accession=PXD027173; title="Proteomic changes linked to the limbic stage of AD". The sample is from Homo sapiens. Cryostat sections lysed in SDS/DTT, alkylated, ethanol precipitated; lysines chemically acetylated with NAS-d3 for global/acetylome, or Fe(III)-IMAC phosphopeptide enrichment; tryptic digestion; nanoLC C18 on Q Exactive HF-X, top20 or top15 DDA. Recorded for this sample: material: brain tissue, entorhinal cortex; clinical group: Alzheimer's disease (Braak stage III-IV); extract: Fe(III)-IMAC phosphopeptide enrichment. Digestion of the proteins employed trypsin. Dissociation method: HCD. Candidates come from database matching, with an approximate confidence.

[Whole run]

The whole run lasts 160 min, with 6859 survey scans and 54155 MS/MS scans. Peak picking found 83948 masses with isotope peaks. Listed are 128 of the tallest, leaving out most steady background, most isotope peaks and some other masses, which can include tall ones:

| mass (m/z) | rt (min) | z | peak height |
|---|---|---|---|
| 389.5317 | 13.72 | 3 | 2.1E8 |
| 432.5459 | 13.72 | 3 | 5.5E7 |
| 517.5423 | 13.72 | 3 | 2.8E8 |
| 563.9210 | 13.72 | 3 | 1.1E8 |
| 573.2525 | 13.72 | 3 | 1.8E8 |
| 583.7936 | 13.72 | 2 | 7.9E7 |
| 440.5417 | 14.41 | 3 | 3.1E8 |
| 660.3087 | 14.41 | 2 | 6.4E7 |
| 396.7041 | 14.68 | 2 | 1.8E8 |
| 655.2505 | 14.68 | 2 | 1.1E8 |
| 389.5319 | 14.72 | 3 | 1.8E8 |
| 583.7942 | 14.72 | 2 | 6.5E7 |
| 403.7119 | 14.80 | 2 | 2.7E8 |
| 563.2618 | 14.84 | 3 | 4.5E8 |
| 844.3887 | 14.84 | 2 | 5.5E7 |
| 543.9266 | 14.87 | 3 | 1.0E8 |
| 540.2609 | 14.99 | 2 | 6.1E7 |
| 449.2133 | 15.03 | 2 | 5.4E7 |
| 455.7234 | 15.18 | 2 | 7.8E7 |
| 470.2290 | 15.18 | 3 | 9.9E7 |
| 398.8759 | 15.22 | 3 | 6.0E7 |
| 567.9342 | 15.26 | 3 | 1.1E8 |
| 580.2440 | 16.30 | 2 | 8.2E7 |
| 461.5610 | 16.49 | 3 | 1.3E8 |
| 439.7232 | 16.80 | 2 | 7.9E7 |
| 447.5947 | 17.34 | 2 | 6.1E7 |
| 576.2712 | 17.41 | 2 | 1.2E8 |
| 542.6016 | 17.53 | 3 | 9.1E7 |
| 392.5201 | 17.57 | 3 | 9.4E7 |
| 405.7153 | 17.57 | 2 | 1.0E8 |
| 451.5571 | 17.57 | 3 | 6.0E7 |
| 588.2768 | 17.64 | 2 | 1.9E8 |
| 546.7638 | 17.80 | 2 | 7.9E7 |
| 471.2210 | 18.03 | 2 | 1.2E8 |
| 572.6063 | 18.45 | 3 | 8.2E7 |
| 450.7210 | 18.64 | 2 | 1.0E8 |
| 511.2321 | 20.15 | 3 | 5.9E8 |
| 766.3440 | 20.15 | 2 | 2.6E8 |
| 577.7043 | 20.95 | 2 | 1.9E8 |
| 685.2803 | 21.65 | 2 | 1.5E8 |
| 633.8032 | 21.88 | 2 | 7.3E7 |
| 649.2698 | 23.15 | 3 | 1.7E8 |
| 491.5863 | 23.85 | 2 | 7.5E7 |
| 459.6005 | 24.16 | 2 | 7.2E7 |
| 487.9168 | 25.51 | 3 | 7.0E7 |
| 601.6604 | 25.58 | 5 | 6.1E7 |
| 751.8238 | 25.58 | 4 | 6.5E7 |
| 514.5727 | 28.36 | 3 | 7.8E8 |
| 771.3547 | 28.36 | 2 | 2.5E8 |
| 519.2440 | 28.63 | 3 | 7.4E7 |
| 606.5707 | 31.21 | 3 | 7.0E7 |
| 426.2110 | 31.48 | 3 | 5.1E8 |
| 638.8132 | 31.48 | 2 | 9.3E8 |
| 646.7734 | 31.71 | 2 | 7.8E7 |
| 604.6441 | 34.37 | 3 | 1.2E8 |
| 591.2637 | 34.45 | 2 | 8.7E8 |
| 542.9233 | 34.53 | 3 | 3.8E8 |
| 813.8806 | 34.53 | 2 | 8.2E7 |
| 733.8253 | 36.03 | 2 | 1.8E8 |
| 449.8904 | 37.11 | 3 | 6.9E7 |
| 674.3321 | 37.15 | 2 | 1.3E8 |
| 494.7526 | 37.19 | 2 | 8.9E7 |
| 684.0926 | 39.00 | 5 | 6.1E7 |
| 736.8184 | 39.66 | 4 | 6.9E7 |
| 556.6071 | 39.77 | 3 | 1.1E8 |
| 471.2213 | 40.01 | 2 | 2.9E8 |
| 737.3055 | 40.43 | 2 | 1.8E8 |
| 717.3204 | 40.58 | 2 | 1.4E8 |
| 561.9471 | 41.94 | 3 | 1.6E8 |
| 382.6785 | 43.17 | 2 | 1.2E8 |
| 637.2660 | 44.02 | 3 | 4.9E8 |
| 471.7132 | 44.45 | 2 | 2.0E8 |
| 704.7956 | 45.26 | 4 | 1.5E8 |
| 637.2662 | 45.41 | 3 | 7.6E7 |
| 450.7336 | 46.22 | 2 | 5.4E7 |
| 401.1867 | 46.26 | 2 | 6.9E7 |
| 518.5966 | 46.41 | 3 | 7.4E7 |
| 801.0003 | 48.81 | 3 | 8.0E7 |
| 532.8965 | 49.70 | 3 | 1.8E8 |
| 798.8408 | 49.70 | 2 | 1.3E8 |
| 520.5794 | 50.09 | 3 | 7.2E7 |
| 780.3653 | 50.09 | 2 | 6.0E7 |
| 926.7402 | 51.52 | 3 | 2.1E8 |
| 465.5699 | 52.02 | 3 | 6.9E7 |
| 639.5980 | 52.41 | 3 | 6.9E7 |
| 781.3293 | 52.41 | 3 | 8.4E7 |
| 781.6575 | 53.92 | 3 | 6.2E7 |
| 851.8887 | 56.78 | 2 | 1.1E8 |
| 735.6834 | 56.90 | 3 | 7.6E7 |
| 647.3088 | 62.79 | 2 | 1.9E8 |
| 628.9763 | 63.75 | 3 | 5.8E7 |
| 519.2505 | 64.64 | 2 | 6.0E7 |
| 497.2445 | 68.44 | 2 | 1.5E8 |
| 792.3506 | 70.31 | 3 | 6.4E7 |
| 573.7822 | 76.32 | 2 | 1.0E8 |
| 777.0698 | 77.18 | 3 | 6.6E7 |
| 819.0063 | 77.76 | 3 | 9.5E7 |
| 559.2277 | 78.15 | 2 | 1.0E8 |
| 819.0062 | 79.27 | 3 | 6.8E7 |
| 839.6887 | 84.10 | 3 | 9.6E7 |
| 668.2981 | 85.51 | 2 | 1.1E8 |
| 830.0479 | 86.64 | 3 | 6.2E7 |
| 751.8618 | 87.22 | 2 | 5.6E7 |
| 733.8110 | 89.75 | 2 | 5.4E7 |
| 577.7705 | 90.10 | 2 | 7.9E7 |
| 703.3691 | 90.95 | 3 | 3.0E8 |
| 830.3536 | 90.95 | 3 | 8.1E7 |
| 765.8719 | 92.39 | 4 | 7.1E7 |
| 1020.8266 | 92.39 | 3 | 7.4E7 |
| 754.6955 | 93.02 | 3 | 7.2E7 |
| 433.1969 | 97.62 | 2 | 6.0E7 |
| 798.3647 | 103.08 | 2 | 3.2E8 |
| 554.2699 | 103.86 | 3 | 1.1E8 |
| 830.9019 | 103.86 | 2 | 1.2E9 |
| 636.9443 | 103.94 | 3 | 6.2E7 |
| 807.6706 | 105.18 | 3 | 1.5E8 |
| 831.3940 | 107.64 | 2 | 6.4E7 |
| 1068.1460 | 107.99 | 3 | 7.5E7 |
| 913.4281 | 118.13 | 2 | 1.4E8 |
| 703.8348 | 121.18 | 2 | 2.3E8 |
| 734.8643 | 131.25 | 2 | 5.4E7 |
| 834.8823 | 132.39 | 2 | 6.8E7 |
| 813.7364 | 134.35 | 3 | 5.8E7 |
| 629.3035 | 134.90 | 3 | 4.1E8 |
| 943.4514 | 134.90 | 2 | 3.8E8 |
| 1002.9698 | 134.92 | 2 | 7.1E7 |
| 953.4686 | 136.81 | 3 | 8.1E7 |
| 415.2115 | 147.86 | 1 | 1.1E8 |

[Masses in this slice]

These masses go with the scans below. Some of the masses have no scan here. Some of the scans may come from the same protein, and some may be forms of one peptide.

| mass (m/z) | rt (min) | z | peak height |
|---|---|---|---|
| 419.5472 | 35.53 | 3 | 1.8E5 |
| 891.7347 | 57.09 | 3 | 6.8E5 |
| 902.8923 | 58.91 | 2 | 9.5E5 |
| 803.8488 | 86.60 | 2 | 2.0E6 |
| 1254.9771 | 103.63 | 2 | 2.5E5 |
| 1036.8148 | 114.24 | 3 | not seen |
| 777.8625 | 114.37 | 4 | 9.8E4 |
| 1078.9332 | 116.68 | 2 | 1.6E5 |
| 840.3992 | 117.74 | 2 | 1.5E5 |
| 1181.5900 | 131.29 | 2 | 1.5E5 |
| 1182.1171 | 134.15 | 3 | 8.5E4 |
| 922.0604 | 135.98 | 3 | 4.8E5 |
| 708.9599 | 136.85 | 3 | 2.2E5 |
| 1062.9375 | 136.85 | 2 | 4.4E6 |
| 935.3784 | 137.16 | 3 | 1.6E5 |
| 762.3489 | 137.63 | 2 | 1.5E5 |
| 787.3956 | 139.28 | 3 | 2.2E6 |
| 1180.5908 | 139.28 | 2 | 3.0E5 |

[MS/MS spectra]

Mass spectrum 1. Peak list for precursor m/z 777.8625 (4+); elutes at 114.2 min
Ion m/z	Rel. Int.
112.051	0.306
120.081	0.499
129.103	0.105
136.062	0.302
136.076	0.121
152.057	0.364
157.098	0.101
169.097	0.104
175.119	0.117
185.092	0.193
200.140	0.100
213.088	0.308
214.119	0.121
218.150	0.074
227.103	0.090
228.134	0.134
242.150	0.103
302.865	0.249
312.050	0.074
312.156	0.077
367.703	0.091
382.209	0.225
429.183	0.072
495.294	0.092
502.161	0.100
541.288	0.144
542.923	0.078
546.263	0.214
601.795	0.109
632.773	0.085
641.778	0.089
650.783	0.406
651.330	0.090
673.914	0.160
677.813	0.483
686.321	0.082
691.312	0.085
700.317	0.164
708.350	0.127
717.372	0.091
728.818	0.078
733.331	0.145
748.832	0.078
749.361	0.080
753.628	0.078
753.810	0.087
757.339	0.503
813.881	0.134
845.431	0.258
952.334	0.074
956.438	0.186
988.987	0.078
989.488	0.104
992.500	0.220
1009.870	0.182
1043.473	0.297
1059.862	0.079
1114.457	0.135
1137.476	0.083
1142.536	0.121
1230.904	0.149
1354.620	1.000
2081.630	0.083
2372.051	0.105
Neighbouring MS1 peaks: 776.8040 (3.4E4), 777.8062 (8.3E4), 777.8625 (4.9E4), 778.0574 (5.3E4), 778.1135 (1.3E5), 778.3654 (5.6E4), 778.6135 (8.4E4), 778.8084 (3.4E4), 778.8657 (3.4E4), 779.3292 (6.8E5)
Sequence: SPS[+79.9663]PTVHASSTPAVNIQPDVSGGWDWHAK 0.65 / SPSPT[+79.9663]VHASSTPAVNIQPDVSGGWDWHAK 0.10 / SPSPTVHAS[+79.9663]STPAVNIQPDVSGGWDWHAK 0.05 / none of these 0.20
The fragments leave the site open.
Protein: Auxilin (DNAJC6, O75061), if the peptide is right
Matched peaks (first sequence): 129.103 y1-18, 157.098 a2, 169.097 int. PA, 185.092 b2, 200.140 y2-18, 213.088 int. PD, 214.119 int. VN, 218.150 y2, 228.134 int. NI, 242.150 int. IQ, 312.156 int. PDV, 382.209 int. PAVN, 429.183 b8(2+), 495.294 int. PAVNI, 541.288 y4, 601.795 b13-98(2+), 641.778 b13-18(2+), 650.783 b13(2+), 651.330 b14-98(2+), 677.813 y12(2+), 691.312 b14-18(2+), 700.317 b14(2+), 708.350 b15-98(2+), 733.331 y13-17(2+), 748.832 b15-17(2+), 757.339 b15(2+), 813.881 b16(2+), 956.438 y8, 988.987 y18(2+), 989.488 y18(2+) isotope, 1043.473 y9, 1114.457 b11-18, 1142.536 y10, 1354.620 y12

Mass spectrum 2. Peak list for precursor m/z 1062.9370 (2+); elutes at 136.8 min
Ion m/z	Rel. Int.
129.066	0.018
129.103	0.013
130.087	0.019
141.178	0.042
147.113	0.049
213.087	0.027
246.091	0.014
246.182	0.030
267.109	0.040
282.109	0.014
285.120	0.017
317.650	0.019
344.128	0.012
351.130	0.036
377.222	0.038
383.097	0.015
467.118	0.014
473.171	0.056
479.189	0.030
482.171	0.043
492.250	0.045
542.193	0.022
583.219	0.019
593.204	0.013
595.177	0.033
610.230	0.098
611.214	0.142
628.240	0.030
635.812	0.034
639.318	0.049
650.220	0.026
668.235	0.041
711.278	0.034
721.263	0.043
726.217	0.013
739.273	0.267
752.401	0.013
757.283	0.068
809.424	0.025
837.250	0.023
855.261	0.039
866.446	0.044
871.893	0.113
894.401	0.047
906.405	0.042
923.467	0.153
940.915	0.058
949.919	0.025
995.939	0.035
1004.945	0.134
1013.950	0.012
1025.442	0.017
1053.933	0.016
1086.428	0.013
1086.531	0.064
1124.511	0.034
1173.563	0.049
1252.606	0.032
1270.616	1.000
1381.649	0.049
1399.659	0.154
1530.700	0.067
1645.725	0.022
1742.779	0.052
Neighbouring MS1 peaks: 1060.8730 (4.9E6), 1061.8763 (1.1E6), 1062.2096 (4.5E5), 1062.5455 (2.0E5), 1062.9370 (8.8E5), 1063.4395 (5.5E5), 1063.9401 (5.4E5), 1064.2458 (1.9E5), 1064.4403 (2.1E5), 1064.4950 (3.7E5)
Sequence: GASS[+79.9663]PDMEPSYGGGLFDMVK 0.95
Protein: Auxilin (DNAJC6, O75061)
Matched peaks: 129.066 b2, 129.103 y1-18, 130.087 y1-17, 147.113 y1, 213.087 int. PD, 246.182 y2, 285.120 b4-98, 344.128 int. PDM, 377.222 y3, 383.097 b4, 467.118 int. SS[+79.9663]PD, 473.171 int. PDME, 492.250 y4, 595.177 b6, 628.240 b7-98, 635.812 y12(2+), 639.318 y5, 726.217 b7, 752.401 y6, 757.283 b8-98, 809.424 y7, 837.250 b8-18, 855.261 b8, 866.446 y8, 871.893 y16(2+), 906.405 y17-98(2+), 923.467 y9, 949.919 y18-98(2+), 1013.950 parent-98(2+), 1053.933 parent-18(2+), 1086.531 y10, 1173.563 y11, 1252.606 y12-18, 1270.616 y12, 1381.649 y13-18, 1399.659 y13, 1530.700 y14, 1645.725 y15, 1742.779 y16

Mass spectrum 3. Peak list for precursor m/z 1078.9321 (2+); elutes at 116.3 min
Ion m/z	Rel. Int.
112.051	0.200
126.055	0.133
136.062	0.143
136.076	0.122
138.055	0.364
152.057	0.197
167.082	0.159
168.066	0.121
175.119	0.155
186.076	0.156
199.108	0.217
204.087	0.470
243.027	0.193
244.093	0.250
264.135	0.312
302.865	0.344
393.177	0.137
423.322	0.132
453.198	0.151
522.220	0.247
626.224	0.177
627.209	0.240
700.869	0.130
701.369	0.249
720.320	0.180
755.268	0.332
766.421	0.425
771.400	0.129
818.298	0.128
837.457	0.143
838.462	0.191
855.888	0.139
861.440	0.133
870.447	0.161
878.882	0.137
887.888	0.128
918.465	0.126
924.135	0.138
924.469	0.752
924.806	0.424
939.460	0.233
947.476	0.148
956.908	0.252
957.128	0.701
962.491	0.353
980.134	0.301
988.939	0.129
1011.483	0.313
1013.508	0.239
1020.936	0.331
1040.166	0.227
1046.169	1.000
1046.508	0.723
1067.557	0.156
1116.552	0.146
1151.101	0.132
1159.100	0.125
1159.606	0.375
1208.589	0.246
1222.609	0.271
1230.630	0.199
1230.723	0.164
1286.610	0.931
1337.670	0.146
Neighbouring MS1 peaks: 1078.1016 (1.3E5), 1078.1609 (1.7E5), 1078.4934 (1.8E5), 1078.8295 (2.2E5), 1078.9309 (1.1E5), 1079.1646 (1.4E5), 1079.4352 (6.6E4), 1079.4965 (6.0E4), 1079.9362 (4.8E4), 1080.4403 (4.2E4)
Sequence: GASS[+79.9663]PDM[+15.9949]EPSYGGGLFDM[+15.9949]VK 0.50 / GAS[+79.9663]SPDM[+15.9949]EPSYGGGLFDM[+15.9949]VK 0.10 / none of these 0.40
The fragments leave the site open.
Protein: Auxilin (DNAJC6, O75061), if the peptide is right
Matched peaks (first sequence): 136.076 imm Y, 855.888 y16-64(2+), 878.882 y16-18(2+), 887.888 y16(2+), 939.460 y9, 1222.609 y12-64, 1286.610 y12

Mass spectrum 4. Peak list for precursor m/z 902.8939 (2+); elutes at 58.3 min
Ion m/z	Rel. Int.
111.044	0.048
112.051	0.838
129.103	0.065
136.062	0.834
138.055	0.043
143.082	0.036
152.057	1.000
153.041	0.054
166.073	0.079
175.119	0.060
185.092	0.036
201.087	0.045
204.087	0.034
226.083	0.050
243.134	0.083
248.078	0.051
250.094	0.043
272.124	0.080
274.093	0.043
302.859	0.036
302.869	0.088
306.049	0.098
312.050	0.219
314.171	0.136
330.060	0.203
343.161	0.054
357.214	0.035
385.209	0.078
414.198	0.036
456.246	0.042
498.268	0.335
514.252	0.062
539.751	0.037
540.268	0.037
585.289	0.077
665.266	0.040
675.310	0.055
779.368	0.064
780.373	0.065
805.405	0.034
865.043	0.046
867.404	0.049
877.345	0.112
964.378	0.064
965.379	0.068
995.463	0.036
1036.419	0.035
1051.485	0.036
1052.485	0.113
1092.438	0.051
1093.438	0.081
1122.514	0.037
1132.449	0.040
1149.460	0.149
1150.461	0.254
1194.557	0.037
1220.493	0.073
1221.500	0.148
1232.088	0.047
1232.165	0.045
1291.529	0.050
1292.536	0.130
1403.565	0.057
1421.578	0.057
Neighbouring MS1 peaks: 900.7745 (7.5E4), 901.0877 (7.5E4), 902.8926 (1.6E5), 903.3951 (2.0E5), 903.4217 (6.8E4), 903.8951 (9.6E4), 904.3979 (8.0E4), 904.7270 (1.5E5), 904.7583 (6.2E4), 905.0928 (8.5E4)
Sequence: LEAAEAAGGASPDS[+79.9663]PPER 0.99
Protein: Voltage-dependent calcium channel beta subunit-associated regulatory protein (CBARP, Q8N350)
Matched peaks: 175.119 y1, 243.134 b2, 272.124 int. EAA, 314.171 b3, 343.161 int. AAEA, 357.214 a4, 385.209 b4, 498.268 y4, 514.252 b5, 585.289 b6, 665.266 y5, 779.368 y7-98, 780.373 y7-98 isotope, 877.345 y7, 964.378 y8, 965.379 y8 isotope, 1051.485 y11-98, 1092.438 y10, 1122.514 b13-18, 1149.460 y11, 1220.493 y12, 1291.529 y13

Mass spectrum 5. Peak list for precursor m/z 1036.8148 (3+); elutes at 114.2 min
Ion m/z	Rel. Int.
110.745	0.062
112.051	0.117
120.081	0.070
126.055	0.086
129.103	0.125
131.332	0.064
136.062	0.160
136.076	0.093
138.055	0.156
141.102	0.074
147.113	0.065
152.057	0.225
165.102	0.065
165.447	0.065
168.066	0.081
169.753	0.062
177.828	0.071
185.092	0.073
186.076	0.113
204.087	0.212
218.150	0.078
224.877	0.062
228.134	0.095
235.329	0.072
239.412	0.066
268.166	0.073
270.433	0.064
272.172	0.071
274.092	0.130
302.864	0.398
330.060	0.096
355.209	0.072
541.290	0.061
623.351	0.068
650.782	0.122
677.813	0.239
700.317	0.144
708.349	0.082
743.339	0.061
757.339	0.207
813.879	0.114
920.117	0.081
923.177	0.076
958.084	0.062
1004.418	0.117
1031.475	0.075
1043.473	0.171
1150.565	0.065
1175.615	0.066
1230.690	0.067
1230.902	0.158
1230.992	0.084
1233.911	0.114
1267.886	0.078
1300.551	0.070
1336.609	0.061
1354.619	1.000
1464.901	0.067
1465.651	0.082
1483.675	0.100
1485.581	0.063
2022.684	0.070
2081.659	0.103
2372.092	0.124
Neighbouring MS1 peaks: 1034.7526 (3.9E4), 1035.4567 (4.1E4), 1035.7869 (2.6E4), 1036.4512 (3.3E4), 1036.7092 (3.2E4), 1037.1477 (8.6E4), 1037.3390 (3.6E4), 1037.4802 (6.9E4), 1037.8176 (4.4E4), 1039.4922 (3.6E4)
Sequence: SPS[+79.9663]PTVHASSTPAVNIQPDVSGGWDWHAK 0.40 / SPSPTVHASST[+79.9663]PAVNIQPDVSGGWDWHAK 0.10 / SPSPTVHAS[+79.9663]STPAVNIQPDVSGGWDWHAK 0.10 / S[+79.9663]PSPTVHASSTPAVNIQPDVSGGWDWHAK 0.10 / none of these 0.30
The fragments leave the site open.
Protein: Auxilin (DNAJC6, O75061), if the peptide is right
Matched peaks (first sequence): 129.103 y1-18, 147.113 y1, 185.092 b2, 218.150 y2, 268.166 int. PAV, 355.209 y3, 541.290 y4, 623.351 int. PAVNIQ, 650.782 b13(2+), 677.813 y12(2+), 700.317 b14(2+), 708.349 b15-98(2+), 757.339 b15(2+), 813.879 b16(2+), 1043.473 y9, 1300.551 b13, 1336.609 y12-18, 1354.619 y12, 1465.651 y13-17

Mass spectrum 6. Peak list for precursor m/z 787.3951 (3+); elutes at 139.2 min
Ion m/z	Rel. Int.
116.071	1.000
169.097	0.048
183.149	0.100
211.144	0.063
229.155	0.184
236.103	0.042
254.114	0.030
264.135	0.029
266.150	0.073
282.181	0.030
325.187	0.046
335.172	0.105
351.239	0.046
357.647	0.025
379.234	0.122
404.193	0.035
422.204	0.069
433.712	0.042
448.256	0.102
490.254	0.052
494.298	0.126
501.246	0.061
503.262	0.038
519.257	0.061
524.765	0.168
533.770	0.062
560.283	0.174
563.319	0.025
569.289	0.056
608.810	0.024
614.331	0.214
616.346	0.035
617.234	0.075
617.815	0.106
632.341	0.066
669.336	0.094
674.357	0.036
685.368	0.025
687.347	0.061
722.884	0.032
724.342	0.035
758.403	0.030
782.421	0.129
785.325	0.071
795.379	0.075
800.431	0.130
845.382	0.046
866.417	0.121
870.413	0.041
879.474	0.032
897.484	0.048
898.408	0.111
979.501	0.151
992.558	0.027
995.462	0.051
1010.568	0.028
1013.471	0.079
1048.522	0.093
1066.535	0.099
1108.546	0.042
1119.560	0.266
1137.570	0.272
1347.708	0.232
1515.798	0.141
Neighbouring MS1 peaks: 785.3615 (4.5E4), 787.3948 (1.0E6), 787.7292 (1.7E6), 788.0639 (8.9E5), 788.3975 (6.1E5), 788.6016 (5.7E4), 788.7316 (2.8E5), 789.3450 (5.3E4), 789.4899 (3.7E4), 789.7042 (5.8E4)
Sequence: NPLFDHAALSAPLPAPSS[+79.9663]PPALP 0.90 / NPLFDHAALSAPLPAPS[+79.9663]SPPALP 0.05
The fragments leave the site open.
Protein: Neural proliferation differentiation and control protein 1 (NPDC1, Q9NQX5)
Matched peaks (first sequence): 116.071 y1, 169.097 int. AP, 211.144 y2-18, 229.155 y2, 266.150 int. PAP, 282.181 y3-18, 325.187 b3, 379.234 y4-18, 433.712 b8(2+), 490.254 b9(2+), 494.298 y5, 524.765 b10-18(2+), 533.770 b10(2+), 560.283 b11-18(2+), 563.319 y6-98, 569.289 b11(2+), 608.810 b12-18(2+), 617.234 int. PAPSS[+79.9663]P, 617.815 b12(2+), 674.357 b13(2+), 722.884 b14(2+), 724.342 b6, 758.403 b15(2+), 795.379 b7, 845.382 y8, 866.417 b8, 898.408 y9-18, 979.501 b9, 995.462 y10-18, 1013.471 y10, 1048.522 b10-18, 1066.535 b10, 1108.546 y11-18, 1119.560 b11-18, 1137.570 b11, 1347.708 b13, 1515.798 b15

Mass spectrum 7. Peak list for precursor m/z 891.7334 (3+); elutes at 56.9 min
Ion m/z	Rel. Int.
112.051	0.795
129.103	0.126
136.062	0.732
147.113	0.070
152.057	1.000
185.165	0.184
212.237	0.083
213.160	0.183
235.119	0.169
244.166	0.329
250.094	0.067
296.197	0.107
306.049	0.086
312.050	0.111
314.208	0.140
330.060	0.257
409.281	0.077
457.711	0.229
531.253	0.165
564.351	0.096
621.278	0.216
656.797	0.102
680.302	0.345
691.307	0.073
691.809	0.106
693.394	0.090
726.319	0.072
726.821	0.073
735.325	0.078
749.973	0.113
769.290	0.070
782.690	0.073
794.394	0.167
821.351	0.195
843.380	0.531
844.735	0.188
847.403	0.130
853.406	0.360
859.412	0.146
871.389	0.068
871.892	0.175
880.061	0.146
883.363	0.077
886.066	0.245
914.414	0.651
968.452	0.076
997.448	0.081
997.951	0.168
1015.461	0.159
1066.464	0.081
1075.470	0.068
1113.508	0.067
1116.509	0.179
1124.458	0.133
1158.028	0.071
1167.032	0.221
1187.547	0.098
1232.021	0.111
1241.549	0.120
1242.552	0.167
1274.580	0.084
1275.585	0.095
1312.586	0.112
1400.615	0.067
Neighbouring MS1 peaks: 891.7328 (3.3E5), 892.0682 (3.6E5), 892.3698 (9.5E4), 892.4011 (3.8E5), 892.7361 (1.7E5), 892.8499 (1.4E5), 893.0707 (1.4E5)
Sequence: IVTIHEC[+57.0215]DSGEASSATTPHPATS[+79.9663]PK 0.85 / IVTIHEC[+57.0215]DSGEASSATTPHPAT[+79.9663]SPK 0.15
The fragments leave the site open.
Protein: Voltage-dependent calcium channel beta subunit-associated regulatory protein (CBARP, Q8N350)
Matched peaks (first sequence): 129.103 y1-18, 147.113 y1, 185.165 a2, 213.160 b2, 244.166 y2, 296.197 b3-18, 314.208 b3, 409.281 b4-18, 457.711 y8(2+), 564.351 b5, 621.278 b11(2+), 656.797 b12(2+), 680.302 y6, 691.307 b13-18(2+), 691.809 b13-18(2+) isotope, 693.394 b6, 871.389 b17-18(2+), 886.066 parent-17(3+), 914.414 y8, 968.452 b8, 997.448 b19(2+), 997.951 b19(2+) isotope, 1015.461 y9, 1116.509 y10, 1187.547 y11, 1241.549 b11, 1242.552 b11 isotope, 1274.580 y12, 1275.585 y12 isotope, 1312.586 b12

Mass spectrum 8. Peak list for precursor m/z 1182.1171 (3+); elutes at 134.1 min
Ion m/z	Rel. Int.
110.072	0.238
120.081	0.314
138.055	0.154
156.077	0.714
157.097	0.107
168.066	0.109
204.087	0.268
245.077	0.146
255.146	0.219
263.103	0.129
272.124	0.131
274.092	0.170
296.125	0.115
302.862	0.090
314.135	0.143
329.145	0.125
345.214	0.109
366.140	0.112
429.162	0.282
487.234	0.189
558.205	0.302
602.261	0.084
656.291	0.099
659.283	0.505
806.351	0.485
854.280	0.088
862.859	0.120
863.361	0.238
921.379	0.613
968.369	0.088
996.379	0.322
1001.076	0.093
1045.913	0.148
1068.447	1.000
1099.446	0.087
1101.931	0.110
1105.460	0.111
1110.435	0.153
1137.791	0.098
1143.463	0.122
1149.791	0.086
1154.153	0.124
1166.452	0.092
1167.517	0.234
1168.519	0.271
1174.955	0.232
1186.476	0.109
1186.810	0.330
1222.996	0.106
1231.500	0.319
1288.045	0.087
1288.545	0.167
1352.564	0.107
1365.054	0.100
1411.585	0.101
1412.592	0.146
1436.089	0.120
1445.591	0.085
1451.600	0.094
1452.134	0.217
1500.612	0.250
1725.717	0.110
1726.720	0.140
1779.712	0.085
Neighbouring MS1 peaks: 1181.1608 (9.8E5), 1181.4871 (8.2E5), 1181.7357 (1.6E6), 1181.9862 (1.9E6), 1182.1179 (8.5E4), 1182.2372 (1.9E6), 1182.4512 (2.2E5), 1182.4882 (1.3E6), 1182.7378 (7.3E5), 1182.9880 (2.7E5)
Sequence: EDNS[+79.9663]EGEEILEEVGGDLEEEDDHHM[+15.9949]EFC[+57.0215]R 0.90
Protein: Chromodomain-helicase-DNA-binding protein 4 (CHD4, Q14839)
Matched peaks: 110.072 imm H, 120.081 imm F, 245.077 b2, 996.379 y16(2+), 1045.913 y17(2+), 1101.931 y18-17(2+), 1110.435 y18(2+), 1166.452 y19-17(2+), 1174.955 y19(2+), 1222.996 y20-17(2+), 1231.500 y20(2+), 1288.045 y21(2+), 1288.545 y21(2+) isotope, 1352.564 y22(2+), 1445.591 y24(2+)

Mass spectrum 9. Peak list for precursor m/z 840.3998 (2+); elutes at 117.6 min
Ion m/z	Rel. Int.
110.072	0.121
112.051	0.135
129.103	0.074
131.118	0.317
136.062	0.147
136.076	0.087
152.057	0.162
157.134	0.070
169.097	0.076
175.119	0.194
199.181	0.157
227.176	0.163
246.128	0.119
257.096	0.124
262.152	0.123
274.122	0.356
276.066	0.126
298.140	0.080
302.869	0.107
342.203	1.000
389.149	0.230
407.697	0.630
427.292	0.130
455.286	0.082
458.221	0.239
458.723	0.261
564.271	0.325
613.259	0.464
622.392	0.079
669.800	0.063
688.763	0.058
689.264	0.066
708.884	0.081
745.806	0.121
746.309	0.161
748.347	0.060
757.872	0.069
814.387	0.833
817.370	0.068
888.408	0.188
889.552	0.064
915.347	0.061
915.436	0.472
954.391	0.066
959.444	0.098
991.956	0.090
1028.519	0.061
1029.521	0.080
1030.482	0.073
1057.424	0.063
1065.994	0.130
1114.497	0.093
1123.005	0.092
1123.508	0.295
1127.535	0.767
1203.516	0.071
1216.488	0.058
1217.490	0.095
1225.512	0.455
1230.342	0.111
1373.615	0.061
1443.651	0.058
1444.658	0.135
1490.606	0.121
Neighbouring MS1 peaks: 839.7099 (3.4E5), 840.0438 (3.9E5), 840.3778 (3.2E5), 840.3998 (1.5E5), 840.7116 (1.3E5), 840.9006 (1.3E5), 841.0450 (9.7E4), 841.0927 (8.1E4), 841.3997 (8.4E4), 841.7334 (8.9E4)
Sequence: LLDLPAAAS[+79.9663]SEDIER 0.95
Protein: Galanin peptides (GAL, P22466)
Matched peaks: 175.119 y1, 199.181 a2, 227.176 b2, 342.203 b3, 427.292 a4, 455.286 b4, 564.271 y11-98(2+), 613.259 y11(2+), 669.800 y12(2+), 748.347 y6, 817.370 y7-98, 888.408 y8-98, 915.347 y7, 959.444 y9-98, 1030.482 y10-98, 1057.424 y9, 1127.535 y11-98, 1225.512 y11

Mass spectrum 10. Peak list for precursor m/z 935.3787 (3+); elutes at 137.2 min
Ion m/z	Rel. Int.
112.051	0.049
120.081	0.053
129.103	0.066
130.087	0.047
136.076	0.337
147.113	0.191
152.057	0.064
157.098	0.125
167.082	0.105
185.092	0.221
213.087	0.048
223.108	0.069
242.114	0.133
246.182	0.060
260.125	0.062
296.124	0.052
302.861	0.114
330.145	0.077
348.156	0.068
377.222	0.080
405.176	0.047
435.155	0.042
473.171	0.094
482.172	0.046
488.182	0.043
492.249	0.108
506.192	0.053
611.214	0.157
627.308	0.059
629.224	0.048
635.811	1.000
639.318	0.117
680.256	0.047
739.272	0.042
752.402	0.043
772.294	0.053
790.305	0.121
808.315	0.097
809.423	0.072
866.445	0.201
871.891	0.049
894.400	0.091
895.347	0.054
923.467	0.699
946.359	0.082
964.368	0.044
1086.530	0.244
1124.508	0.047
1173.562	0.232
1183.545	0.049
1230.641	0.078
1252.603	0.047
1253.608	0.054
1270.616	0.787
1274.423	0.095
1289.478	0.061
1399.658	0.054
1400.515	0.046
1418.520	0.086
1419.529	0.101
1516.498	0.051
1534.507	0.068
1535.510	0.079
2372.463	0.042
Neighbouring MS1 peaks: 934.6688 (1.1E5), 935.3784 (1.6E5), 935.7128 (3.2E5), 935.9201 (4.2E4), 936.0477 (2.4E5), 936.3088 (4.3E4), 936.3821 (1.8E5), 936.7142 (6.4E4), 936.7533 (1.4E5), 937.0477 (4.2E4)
Against scan 2, this peptide measures about 679.25 Da heavier. Recurring here: scan 2's y8, y9, y10, y11, y12, y12(2+), y13 and y16(2+). Moved by the same mass: scan 2's b2 to 808.315 (b9 here), b6 to 1274.423 (b13 here), b8 to 1534.507 (b15 here).
Sequence: ASTMDSSGASS[+79.9663]PDMEPSYGGGLFDMVK 0.95
Protein: a variant or close relative of Auxilin (DNAJC6, O75061)
Matched peaks: 120.081 imm F, 129.103 y1-18, 130.087 y1-17, 136.076 imm Y, 147.113 y1, 157.098 int. PS-28, 167.082 int. PS-18, 185.092 int. PS, 213.087 int. PD, 242.114 b3-18, 246.182 y2, 260.125 b3, 330.145 int. PSY-18, 348.156 int. PSY, 377.222 y3, 405.176 int. PSYG, 435.155 int. STMD, 473.171 int. PDME, 488.182 b5-18, 492.249 y4, 506.192 b5, 635.811 y12(2+), 639.318 y5, 680.256 b7, 752.402 y6, 790.305 b9-18, 808.315 b9, 809.423 y7, 866.445 y8, 871.891 y16(2+), 895.347 b10, 923.467 y9, 964.368 b11-98, 1086.530 y10, 1173.562 y11, 1252.603 y12-18, 1253.608 y12-18 isotope, 1270.616 y12, 1274.423 b13, 1399.658 y13, 1516.498 b15-18, 1534.507 b15, 1535.510 b15 isotope

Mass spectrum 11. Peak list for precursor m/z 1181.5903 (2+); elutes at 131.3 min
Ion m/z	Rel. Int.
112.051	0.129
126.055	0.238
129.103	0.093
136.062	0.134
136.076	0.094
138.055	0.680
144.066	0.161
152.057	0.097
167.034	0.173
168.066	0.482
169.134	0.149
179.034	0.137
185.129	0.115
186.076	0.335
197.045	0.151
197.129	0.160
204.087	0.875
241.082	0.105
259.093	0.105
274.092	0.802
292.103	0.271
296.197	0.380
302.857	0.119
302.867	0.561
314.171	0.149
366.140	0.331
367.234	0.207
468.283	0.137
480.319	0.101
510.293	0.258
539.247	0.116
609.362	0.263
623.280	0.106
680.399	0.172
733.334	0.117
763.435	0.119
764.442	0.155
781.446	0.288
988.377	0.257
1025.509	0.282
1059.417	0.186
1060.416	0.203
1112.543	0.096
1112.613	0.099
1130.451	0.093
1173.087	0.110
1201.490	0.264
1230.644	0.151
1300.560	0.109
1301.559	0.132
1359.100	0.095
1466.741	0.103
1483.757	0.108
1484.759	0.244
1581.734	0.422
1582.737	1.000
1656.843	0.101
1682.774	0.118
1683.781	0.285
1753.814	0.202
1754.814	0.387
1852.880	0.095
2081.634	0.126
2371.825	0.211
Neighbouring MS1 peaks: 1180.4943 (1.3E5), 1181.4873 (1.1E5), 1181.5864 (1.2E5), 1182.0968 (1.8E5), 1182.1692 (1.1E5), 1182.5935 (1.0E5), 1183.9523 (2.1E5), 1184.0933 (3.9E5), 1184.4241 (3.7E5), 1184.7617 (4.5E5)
Sequence: LAEPVVATPALVAAAPTS[+79.9663]PDHSPA 0.80 / LAEPVVATPALVAAAPT[+79.9663]SPDHSPA 0.15 / LAEPVVATPALVAAAPTSPDHS[+79.9663]PA 0.05
The fragments leave the site open.
Protein: Voltage-dependent calcium channel beta subunit-associated regulatory protein (CBARP, Q8N350)
Matched peaks (first sequence): 185.129 b2, 296.197 int. PVV, 314.171 b3, 367.234 int. PVVA, 468.283 int. PVVAT, 510.293 b5, 609.362 b6, 623.280 y6, 680.399 b7, 763.435 b8-18, 781.446 b8, 988.377 y9, 1059.417 y10, 1060.416 y10 isotope, 1130.451 y11, 1173.087 parent-17(2+), 1201.490 y12, 1300.560 y13, 1301.559 y13 isotope, 1483.757 y16-98, 1581.734 y16, 1682.774 y17, 1753.814 y18, 1754.814 y18 isotope, 1852.880 y19

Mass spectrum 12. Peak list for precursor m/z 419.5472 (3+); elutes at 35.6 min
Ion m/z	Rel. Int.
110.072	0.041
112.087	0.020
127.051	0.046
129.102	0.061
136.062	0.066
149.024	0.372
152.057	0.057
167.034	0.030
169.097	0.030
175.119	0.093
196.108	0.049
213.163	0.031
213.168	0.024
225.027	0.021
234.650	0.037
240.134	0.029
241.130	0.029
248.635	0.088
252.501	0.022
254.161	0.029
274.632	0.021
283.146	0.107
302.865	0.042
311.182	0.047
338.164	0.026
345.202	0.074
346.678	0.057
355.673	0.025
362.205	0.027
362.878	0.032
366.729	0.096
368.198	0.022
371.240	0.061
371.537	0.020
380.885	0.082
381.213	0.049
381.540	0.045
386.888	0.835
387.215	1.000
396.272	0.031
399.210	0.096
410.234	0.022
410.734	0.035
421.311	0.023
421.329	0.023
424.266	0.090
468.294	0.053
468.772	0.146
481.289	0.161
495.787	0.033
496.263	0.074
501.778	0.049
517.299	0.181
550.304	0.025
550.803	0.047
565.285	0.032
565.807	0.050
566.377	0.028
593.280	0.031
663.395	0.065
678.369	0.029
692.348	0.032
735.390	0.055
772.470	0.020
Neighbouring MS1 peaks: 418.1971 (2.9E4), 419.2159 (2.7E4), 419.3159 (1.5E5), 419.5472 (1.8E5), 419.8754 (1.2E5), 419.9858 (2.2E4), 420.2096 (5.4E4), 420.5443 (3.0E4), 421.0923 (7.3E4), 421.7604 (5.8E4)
Sequence: RPGIGLS[+79.9663]PSHR 0.99
Protein: Auxilin (DNAJC6, O75061)
Matched peaks: 110.072 imm H, 112.087 imm R-17, 175.119 y1, 248.635 y4(2+), 254.161 b2, 283.146 y5-98(2+), 311.182 b3, 368.198 y7-98(2+), 386.888 parent-98(3+), 396.272 a4, 399.210 y3, 424.266 b4, 481.289 b5, 496.263 y4, 501.778 y10-98(2+), 565.285 y5-98, 663.395 b7-98, 678.369 y6-98, 735.390 y7-98

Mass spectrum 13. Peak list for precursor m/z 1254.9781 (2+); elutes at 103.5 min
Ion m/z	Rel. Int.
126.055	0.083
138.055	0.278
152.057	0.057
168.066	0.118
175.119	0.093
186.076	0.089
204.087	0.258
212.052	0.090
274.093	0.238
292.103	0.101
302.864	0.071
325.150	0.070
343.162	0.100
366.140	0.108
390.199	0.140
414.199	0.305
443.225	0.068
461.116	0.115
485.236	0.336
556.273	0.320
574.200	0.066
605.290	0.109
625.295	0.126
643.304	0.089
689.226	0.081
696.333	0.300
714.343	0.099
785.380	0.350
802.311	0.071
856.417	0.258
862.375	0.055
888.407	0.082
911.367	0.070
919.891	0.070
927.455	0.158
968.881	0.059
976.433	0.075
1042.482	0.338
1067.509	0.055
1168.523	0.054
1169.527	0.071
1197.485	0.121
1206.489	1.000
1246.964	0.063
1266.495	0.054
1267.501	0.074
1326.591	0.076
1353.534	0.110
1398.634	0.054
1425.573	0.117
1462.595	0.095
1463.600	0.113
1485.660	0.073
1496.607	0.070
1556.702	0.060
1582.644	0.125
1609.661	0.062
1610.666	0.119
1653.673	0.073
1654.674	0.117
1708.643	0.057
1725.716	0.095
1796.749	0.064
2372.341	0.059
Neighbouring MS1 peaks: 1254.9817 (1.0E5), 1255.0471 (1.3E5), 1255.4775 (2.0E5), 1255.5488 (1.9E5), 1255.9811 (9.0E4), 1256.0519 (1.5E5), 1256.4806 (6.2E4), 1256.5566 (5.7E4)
Sequence: DDDDIDLFGSDDEEES[+79.9663]EEAKR 0.65 / DDDDIDLFGS[+79.9663]DDEEESEEAKR 0.20
The fragments leave the site open.
Protein: Elongation factor 1-beta (EEF1B2, P24534)
Matched peaks (first sequence): 175.119 y1, 461.116 b4, 574.200 b5, 689.226 b6, 802.311 b7, 1462.595 y13-98, 1463.600 y13-98 isotope, 1609.661 y14-98, 1610.666 y14-98 isotope

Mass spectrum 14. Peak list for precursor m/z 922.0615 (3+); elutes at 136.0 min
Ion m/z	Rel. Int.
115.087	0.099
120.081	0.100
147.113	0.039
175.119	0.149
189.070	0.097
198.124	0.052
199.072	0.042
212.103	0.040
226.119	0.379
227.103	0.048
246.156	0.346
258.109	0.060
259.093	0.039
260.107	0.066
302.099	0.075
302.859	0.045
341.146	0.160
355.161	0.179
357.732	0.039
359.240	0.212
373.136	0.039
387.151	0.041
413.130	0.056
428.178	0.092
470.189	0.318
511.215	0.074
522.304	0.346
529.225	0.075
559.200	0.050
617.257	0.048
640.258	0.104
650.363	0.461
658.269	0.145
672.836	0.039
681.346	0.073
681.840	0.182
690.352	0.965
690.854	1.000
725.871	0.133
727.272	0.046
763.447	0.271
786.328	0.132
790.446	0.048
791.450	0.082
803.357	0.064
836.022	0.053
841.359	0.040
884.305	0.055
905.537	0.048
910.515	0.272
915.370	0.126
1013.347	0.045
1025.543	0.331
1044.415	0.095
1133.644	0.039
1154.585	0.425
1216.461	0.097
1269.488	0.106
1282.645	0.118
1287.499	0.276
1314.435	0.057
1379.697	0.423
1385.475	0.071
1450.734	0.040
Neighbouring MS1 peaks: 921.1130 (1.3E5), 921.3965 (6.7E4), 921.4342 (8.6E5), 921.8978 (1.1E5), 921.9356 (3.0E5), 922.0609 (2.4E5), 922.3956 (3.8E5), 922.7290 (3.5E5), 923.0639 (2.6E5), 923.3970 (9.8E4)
Sequence: AAS[+79.9663]ESTEQEEGDAPQEDFIQYIAR 0.50 / AASES[+79.9663]TEQEEGDAPQEDFIQYIAR 0.30 / AASEST[+79.9663]EQEEGDAPQEDFIQYIAR 0.15
The fragments leave the site open.
Protein: Voltage-dependent calcium channel beta subunit-associated regulatory protein (CBARP, Q8N350)
Matched peaks (first sequence): 115.087 a2, 120.081 imm F, 175.119 y1, 198.124 int. PQ-28, 212.103 b3-98, 226.119 int. PQ, 246.156 y2, 258.109 int. EQ, 259.093 int. EE, 302.099 int. EGD, 341.146 b4-98, 355.161 int. PQE, 359.240 y3, 373.136 int. QED, 387.151 int. EQE, 428.178 b5-98, 470.189 int. PQED, 522.304 y4, 529.225 b6-98, 617.257 int. PQEDF, 650.363 y5, 658.269 b7-98, 681.346 y11-18(2+), 681.840 y11-17(2+), 690.352 y11(2+), 690.854 y11(2+) isotope, 725.871 y12(2+), 763.447 y6, 786.328 b8-98, 884.305 b8, 910.515 y7, 915.370 b9-98, 1013.347 b9, 1025.543 y8, 1044.415 b10-98, 1154.585 y9, 1216.461 b12-98, 1282.645 y10, 1287.499 b13-98, 1314.435 b12, 1379.697 y11, 1385.475 b13, 1450.734 y12

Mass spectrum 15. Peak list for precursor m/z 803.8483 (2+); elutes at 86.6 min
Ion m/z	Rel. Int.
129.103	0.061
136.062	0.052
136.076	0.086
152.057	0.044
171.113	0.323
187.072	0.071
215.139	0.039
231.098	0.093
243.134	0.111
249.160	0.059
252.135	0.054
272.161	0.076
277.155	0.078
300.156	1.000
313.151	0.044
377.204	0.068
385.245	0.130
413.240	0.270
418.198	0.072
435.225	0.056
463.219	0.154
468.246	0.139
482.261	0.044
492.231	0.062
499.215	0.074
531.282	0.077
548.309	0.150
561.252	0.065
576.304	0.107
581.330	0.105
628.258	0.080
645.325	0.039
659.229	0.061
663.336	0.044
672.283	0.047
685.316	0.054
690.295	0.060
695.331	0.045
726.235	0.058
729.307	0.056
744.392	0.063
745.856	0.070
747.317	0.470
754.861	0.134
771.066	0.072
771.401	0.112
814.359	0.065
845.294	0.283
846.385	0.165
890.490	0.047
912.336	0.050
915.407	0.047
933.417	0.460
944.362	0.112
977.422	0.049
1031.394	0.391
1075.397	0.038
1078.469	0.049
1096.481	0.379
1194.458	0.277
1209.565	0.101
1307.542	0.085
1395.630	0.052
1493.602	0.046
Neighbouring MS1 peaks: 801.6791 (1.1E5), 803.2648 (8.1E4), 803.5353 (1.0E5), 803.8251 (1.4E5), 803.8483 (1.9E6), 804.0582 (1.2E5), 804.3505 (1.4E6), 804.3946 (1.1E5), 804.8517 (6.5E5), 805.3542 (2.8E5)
Sequence: LGELYSVGES[+79.9663]DKET 0.99
Protein: Cadherin-8 (CDH8, P55286)
Matched peaks: 136.076 imm Y, 171.113 b2, 187.072 int. GE, 215.139 int. EL-28, 231.098 y2-18, 243.134 int. EL, 249.160 int. LY-28, 272.161 a3, 277.155 int. LY, 300.156 b3, 377.204 y3, 385.245 a4, 413.240 b4, 463.219 int. GELY, 492.231 y4, 548.309 a5, 561.252 y5-98, 576.304 b5, 645.325 b6-18, 659.229 y5, 663.336 b6, 690.295 y6-98, 695.331 b13-98(2+), 744.392 b7-18, 754.861 parent-98(2+), 845.294 y7, 846.385 y8-98, 933.417 y9-98, 944.362 y8, 1031.394 y9, 1096.481 y10-98, 1194.458 y10, 1209.565 y11-98, 1307.542 y11, 1395.630 y13-98, 1493.602 y13

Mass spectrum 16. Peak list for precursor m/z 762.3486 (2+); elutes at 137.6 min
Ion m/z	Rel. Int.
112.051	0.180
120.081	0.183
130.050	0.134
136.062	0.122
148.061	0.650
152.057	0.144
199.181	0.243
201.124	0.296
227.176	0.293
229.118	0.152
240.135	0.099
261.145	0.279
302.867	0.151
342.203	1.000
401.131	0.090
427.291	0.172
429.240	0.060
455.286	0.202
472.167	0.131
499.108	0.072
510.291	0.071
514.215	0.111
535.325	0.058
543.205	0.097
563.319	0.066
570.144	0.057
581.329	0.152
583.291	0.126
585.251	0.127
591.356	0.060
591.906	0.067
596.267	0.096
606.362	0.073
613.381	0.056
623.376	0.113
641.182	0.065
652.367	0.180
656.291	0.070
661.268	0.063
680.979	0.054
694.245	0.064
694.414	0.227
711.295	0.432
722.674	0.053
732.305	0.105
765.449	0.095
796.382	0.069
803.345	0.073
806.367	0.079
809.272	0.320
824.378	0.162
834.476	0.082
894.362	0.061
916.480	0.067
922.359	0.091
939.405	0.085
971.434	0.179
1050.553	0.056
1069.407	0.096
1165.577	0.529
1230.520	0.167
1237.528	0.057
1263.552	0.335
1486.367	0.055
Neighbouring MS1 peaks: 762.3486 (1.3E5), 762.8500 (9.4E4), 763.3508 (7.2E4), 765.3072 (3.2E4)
Compared with scan 9, this peptide measures about 156.10 Da lighter. Recurring here: scan 9's b2, b3 and b4. Moved by the same mass: that scan's y11 to 1069.407 (y10 here).
Sequence: LLDLPAAASS[+79.9663]EDIE 0.55 / LLDLPAAAS[+79.9663]SEDIE 0.45
The fragments leave the site open.
Protein: Galanin peptides (GAL, P22466)
Matched peaks (first sequence): 130.050 y1-18, 148.061 y1, 199.181 a2, 201.124 int. LD-28, 227.176 b2, 229.118 int. LD, 240.135 int. PAA, 261.145 y2, 342.203 b3, 427.291 a4, 455.286 b4, 499.108 int. SS[+79.9663]ED, 623.376 b6, 661.268 y6-98, 694.414 b7, 732.305 y7-98, 765.449 b8, 803.345 y8-98, 834.476 b9-18, 971.434 y10-98, 1050.553 b11-98, 1069.407 y10, 1165.577 b12-98, 1263.552 b12

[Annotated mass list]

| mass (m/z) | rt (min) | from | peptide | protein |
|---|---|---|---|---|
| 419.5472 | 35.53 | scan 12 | RPGIGLS[+79.9663]PSHR | DNAJC6 |
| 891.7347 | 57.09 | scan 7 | IVTIHEC[+57.0215]DSGEASSATTPHPATS[+79.9663]PK (site uncertain) | CBARP |
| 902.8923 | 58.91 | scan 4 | LEAAEAAGGASPDS[+79.9663]PPER | CBARP |
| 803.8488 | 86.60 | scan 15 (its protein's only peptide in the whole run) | LGELYSVGES[+79.9663]DKET | CDH8 (rests on one peptide) |
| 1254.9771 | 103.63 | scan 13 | DDDDIDLFGSDDEEES[+79.9663]EEAKR (site uncertain) | EEF1B2 |
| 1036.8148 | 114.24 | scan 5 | SPS[+79.9663]PTVHASSTPAVNIQPDVSGGWDWHAK (only a guess) | DNAJC6, if the peptide is right |
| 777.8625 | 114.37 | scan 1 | SPS[+79.9663]PTVHASSTPAVNIQPDVSGGWDWHAK (uncertain) | DNAJC6, if the peptide is right |
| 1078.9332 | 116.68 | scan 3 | GASS[+79.9663]PDM[+15.9949]EPSYGGGLFDM[+15.9949]VK (only a guess) | DNAJC6, if the peptide is right |
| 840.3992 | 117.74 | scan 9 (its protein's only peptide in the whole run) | LLDLPAAAS[+79.9663]SEDIER | GAL (rests on one peptide) |
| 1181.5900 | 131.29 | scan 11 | LAEPVVATPALVAAAPTS[+79.9663]PDHSPA (site uncertain) | CBARP |
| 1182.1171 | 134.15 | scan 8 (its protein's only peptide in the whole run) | EDNS[+79.9663]EGEEILEEVGGDLEEEDDHHM[+15.9949]EFC[+57.0215]R | CHD4 (rests on one peptide) |
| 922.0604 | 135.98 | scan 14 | AAS[+79.9663]ESTEQEEGDAPQEDFIQYIAR (site uncertain) | CBARP |
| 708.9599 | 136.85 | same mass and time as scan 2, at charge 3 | GASS[+79.9663]PDMEPSYGGGLFDMVK | DNAJC6 |
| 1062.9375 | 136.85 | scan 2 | GASS[+79.9663]PDMEPSYGGGLFDMVK | DNAJC6 |
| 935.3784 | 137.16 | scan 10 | ASTMDSSGASS[+79.9663]PDMEPSYGGGLFDMVK | a variant or close relative of DNAJC6 |
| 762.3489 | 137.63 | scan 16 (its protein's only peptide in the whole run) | LLDLPAAASS[+79.9663]EDIE (site uncertain) | GAL (rests on one peptide) |
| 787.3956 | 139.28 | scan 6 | NPLFDHAALSAPLPAPSS[+79.9663]PPALP (site uncertain) | NPDC1 |
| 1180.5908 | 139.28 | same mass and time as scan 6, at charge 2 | NPLFDHAALSAPLPAPSS[+79.9663]PPALP (site uncertain) | NPDC1 |

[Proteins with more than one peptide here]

- Scans 2, 10 and 12: 3 peptides of Auxilin (DNAJC6, O75061) or of its close relatives. Scans 1, 3 and 5 may belong here too.
- Scans 4, 7, 11 and 14: 4 peptides of Voltage-dependent calcium channel beta subunit-associated regulatory protein (CBARP, Q8N350). These scans cover residues 178-202, 339-362, 386-403 and 682-705 of its 705 residues.
- Scans 9 and 16: 2 peptides of Galanin peptides (GAL, P22466). These scans cover residues 108-122 of its 123 residues.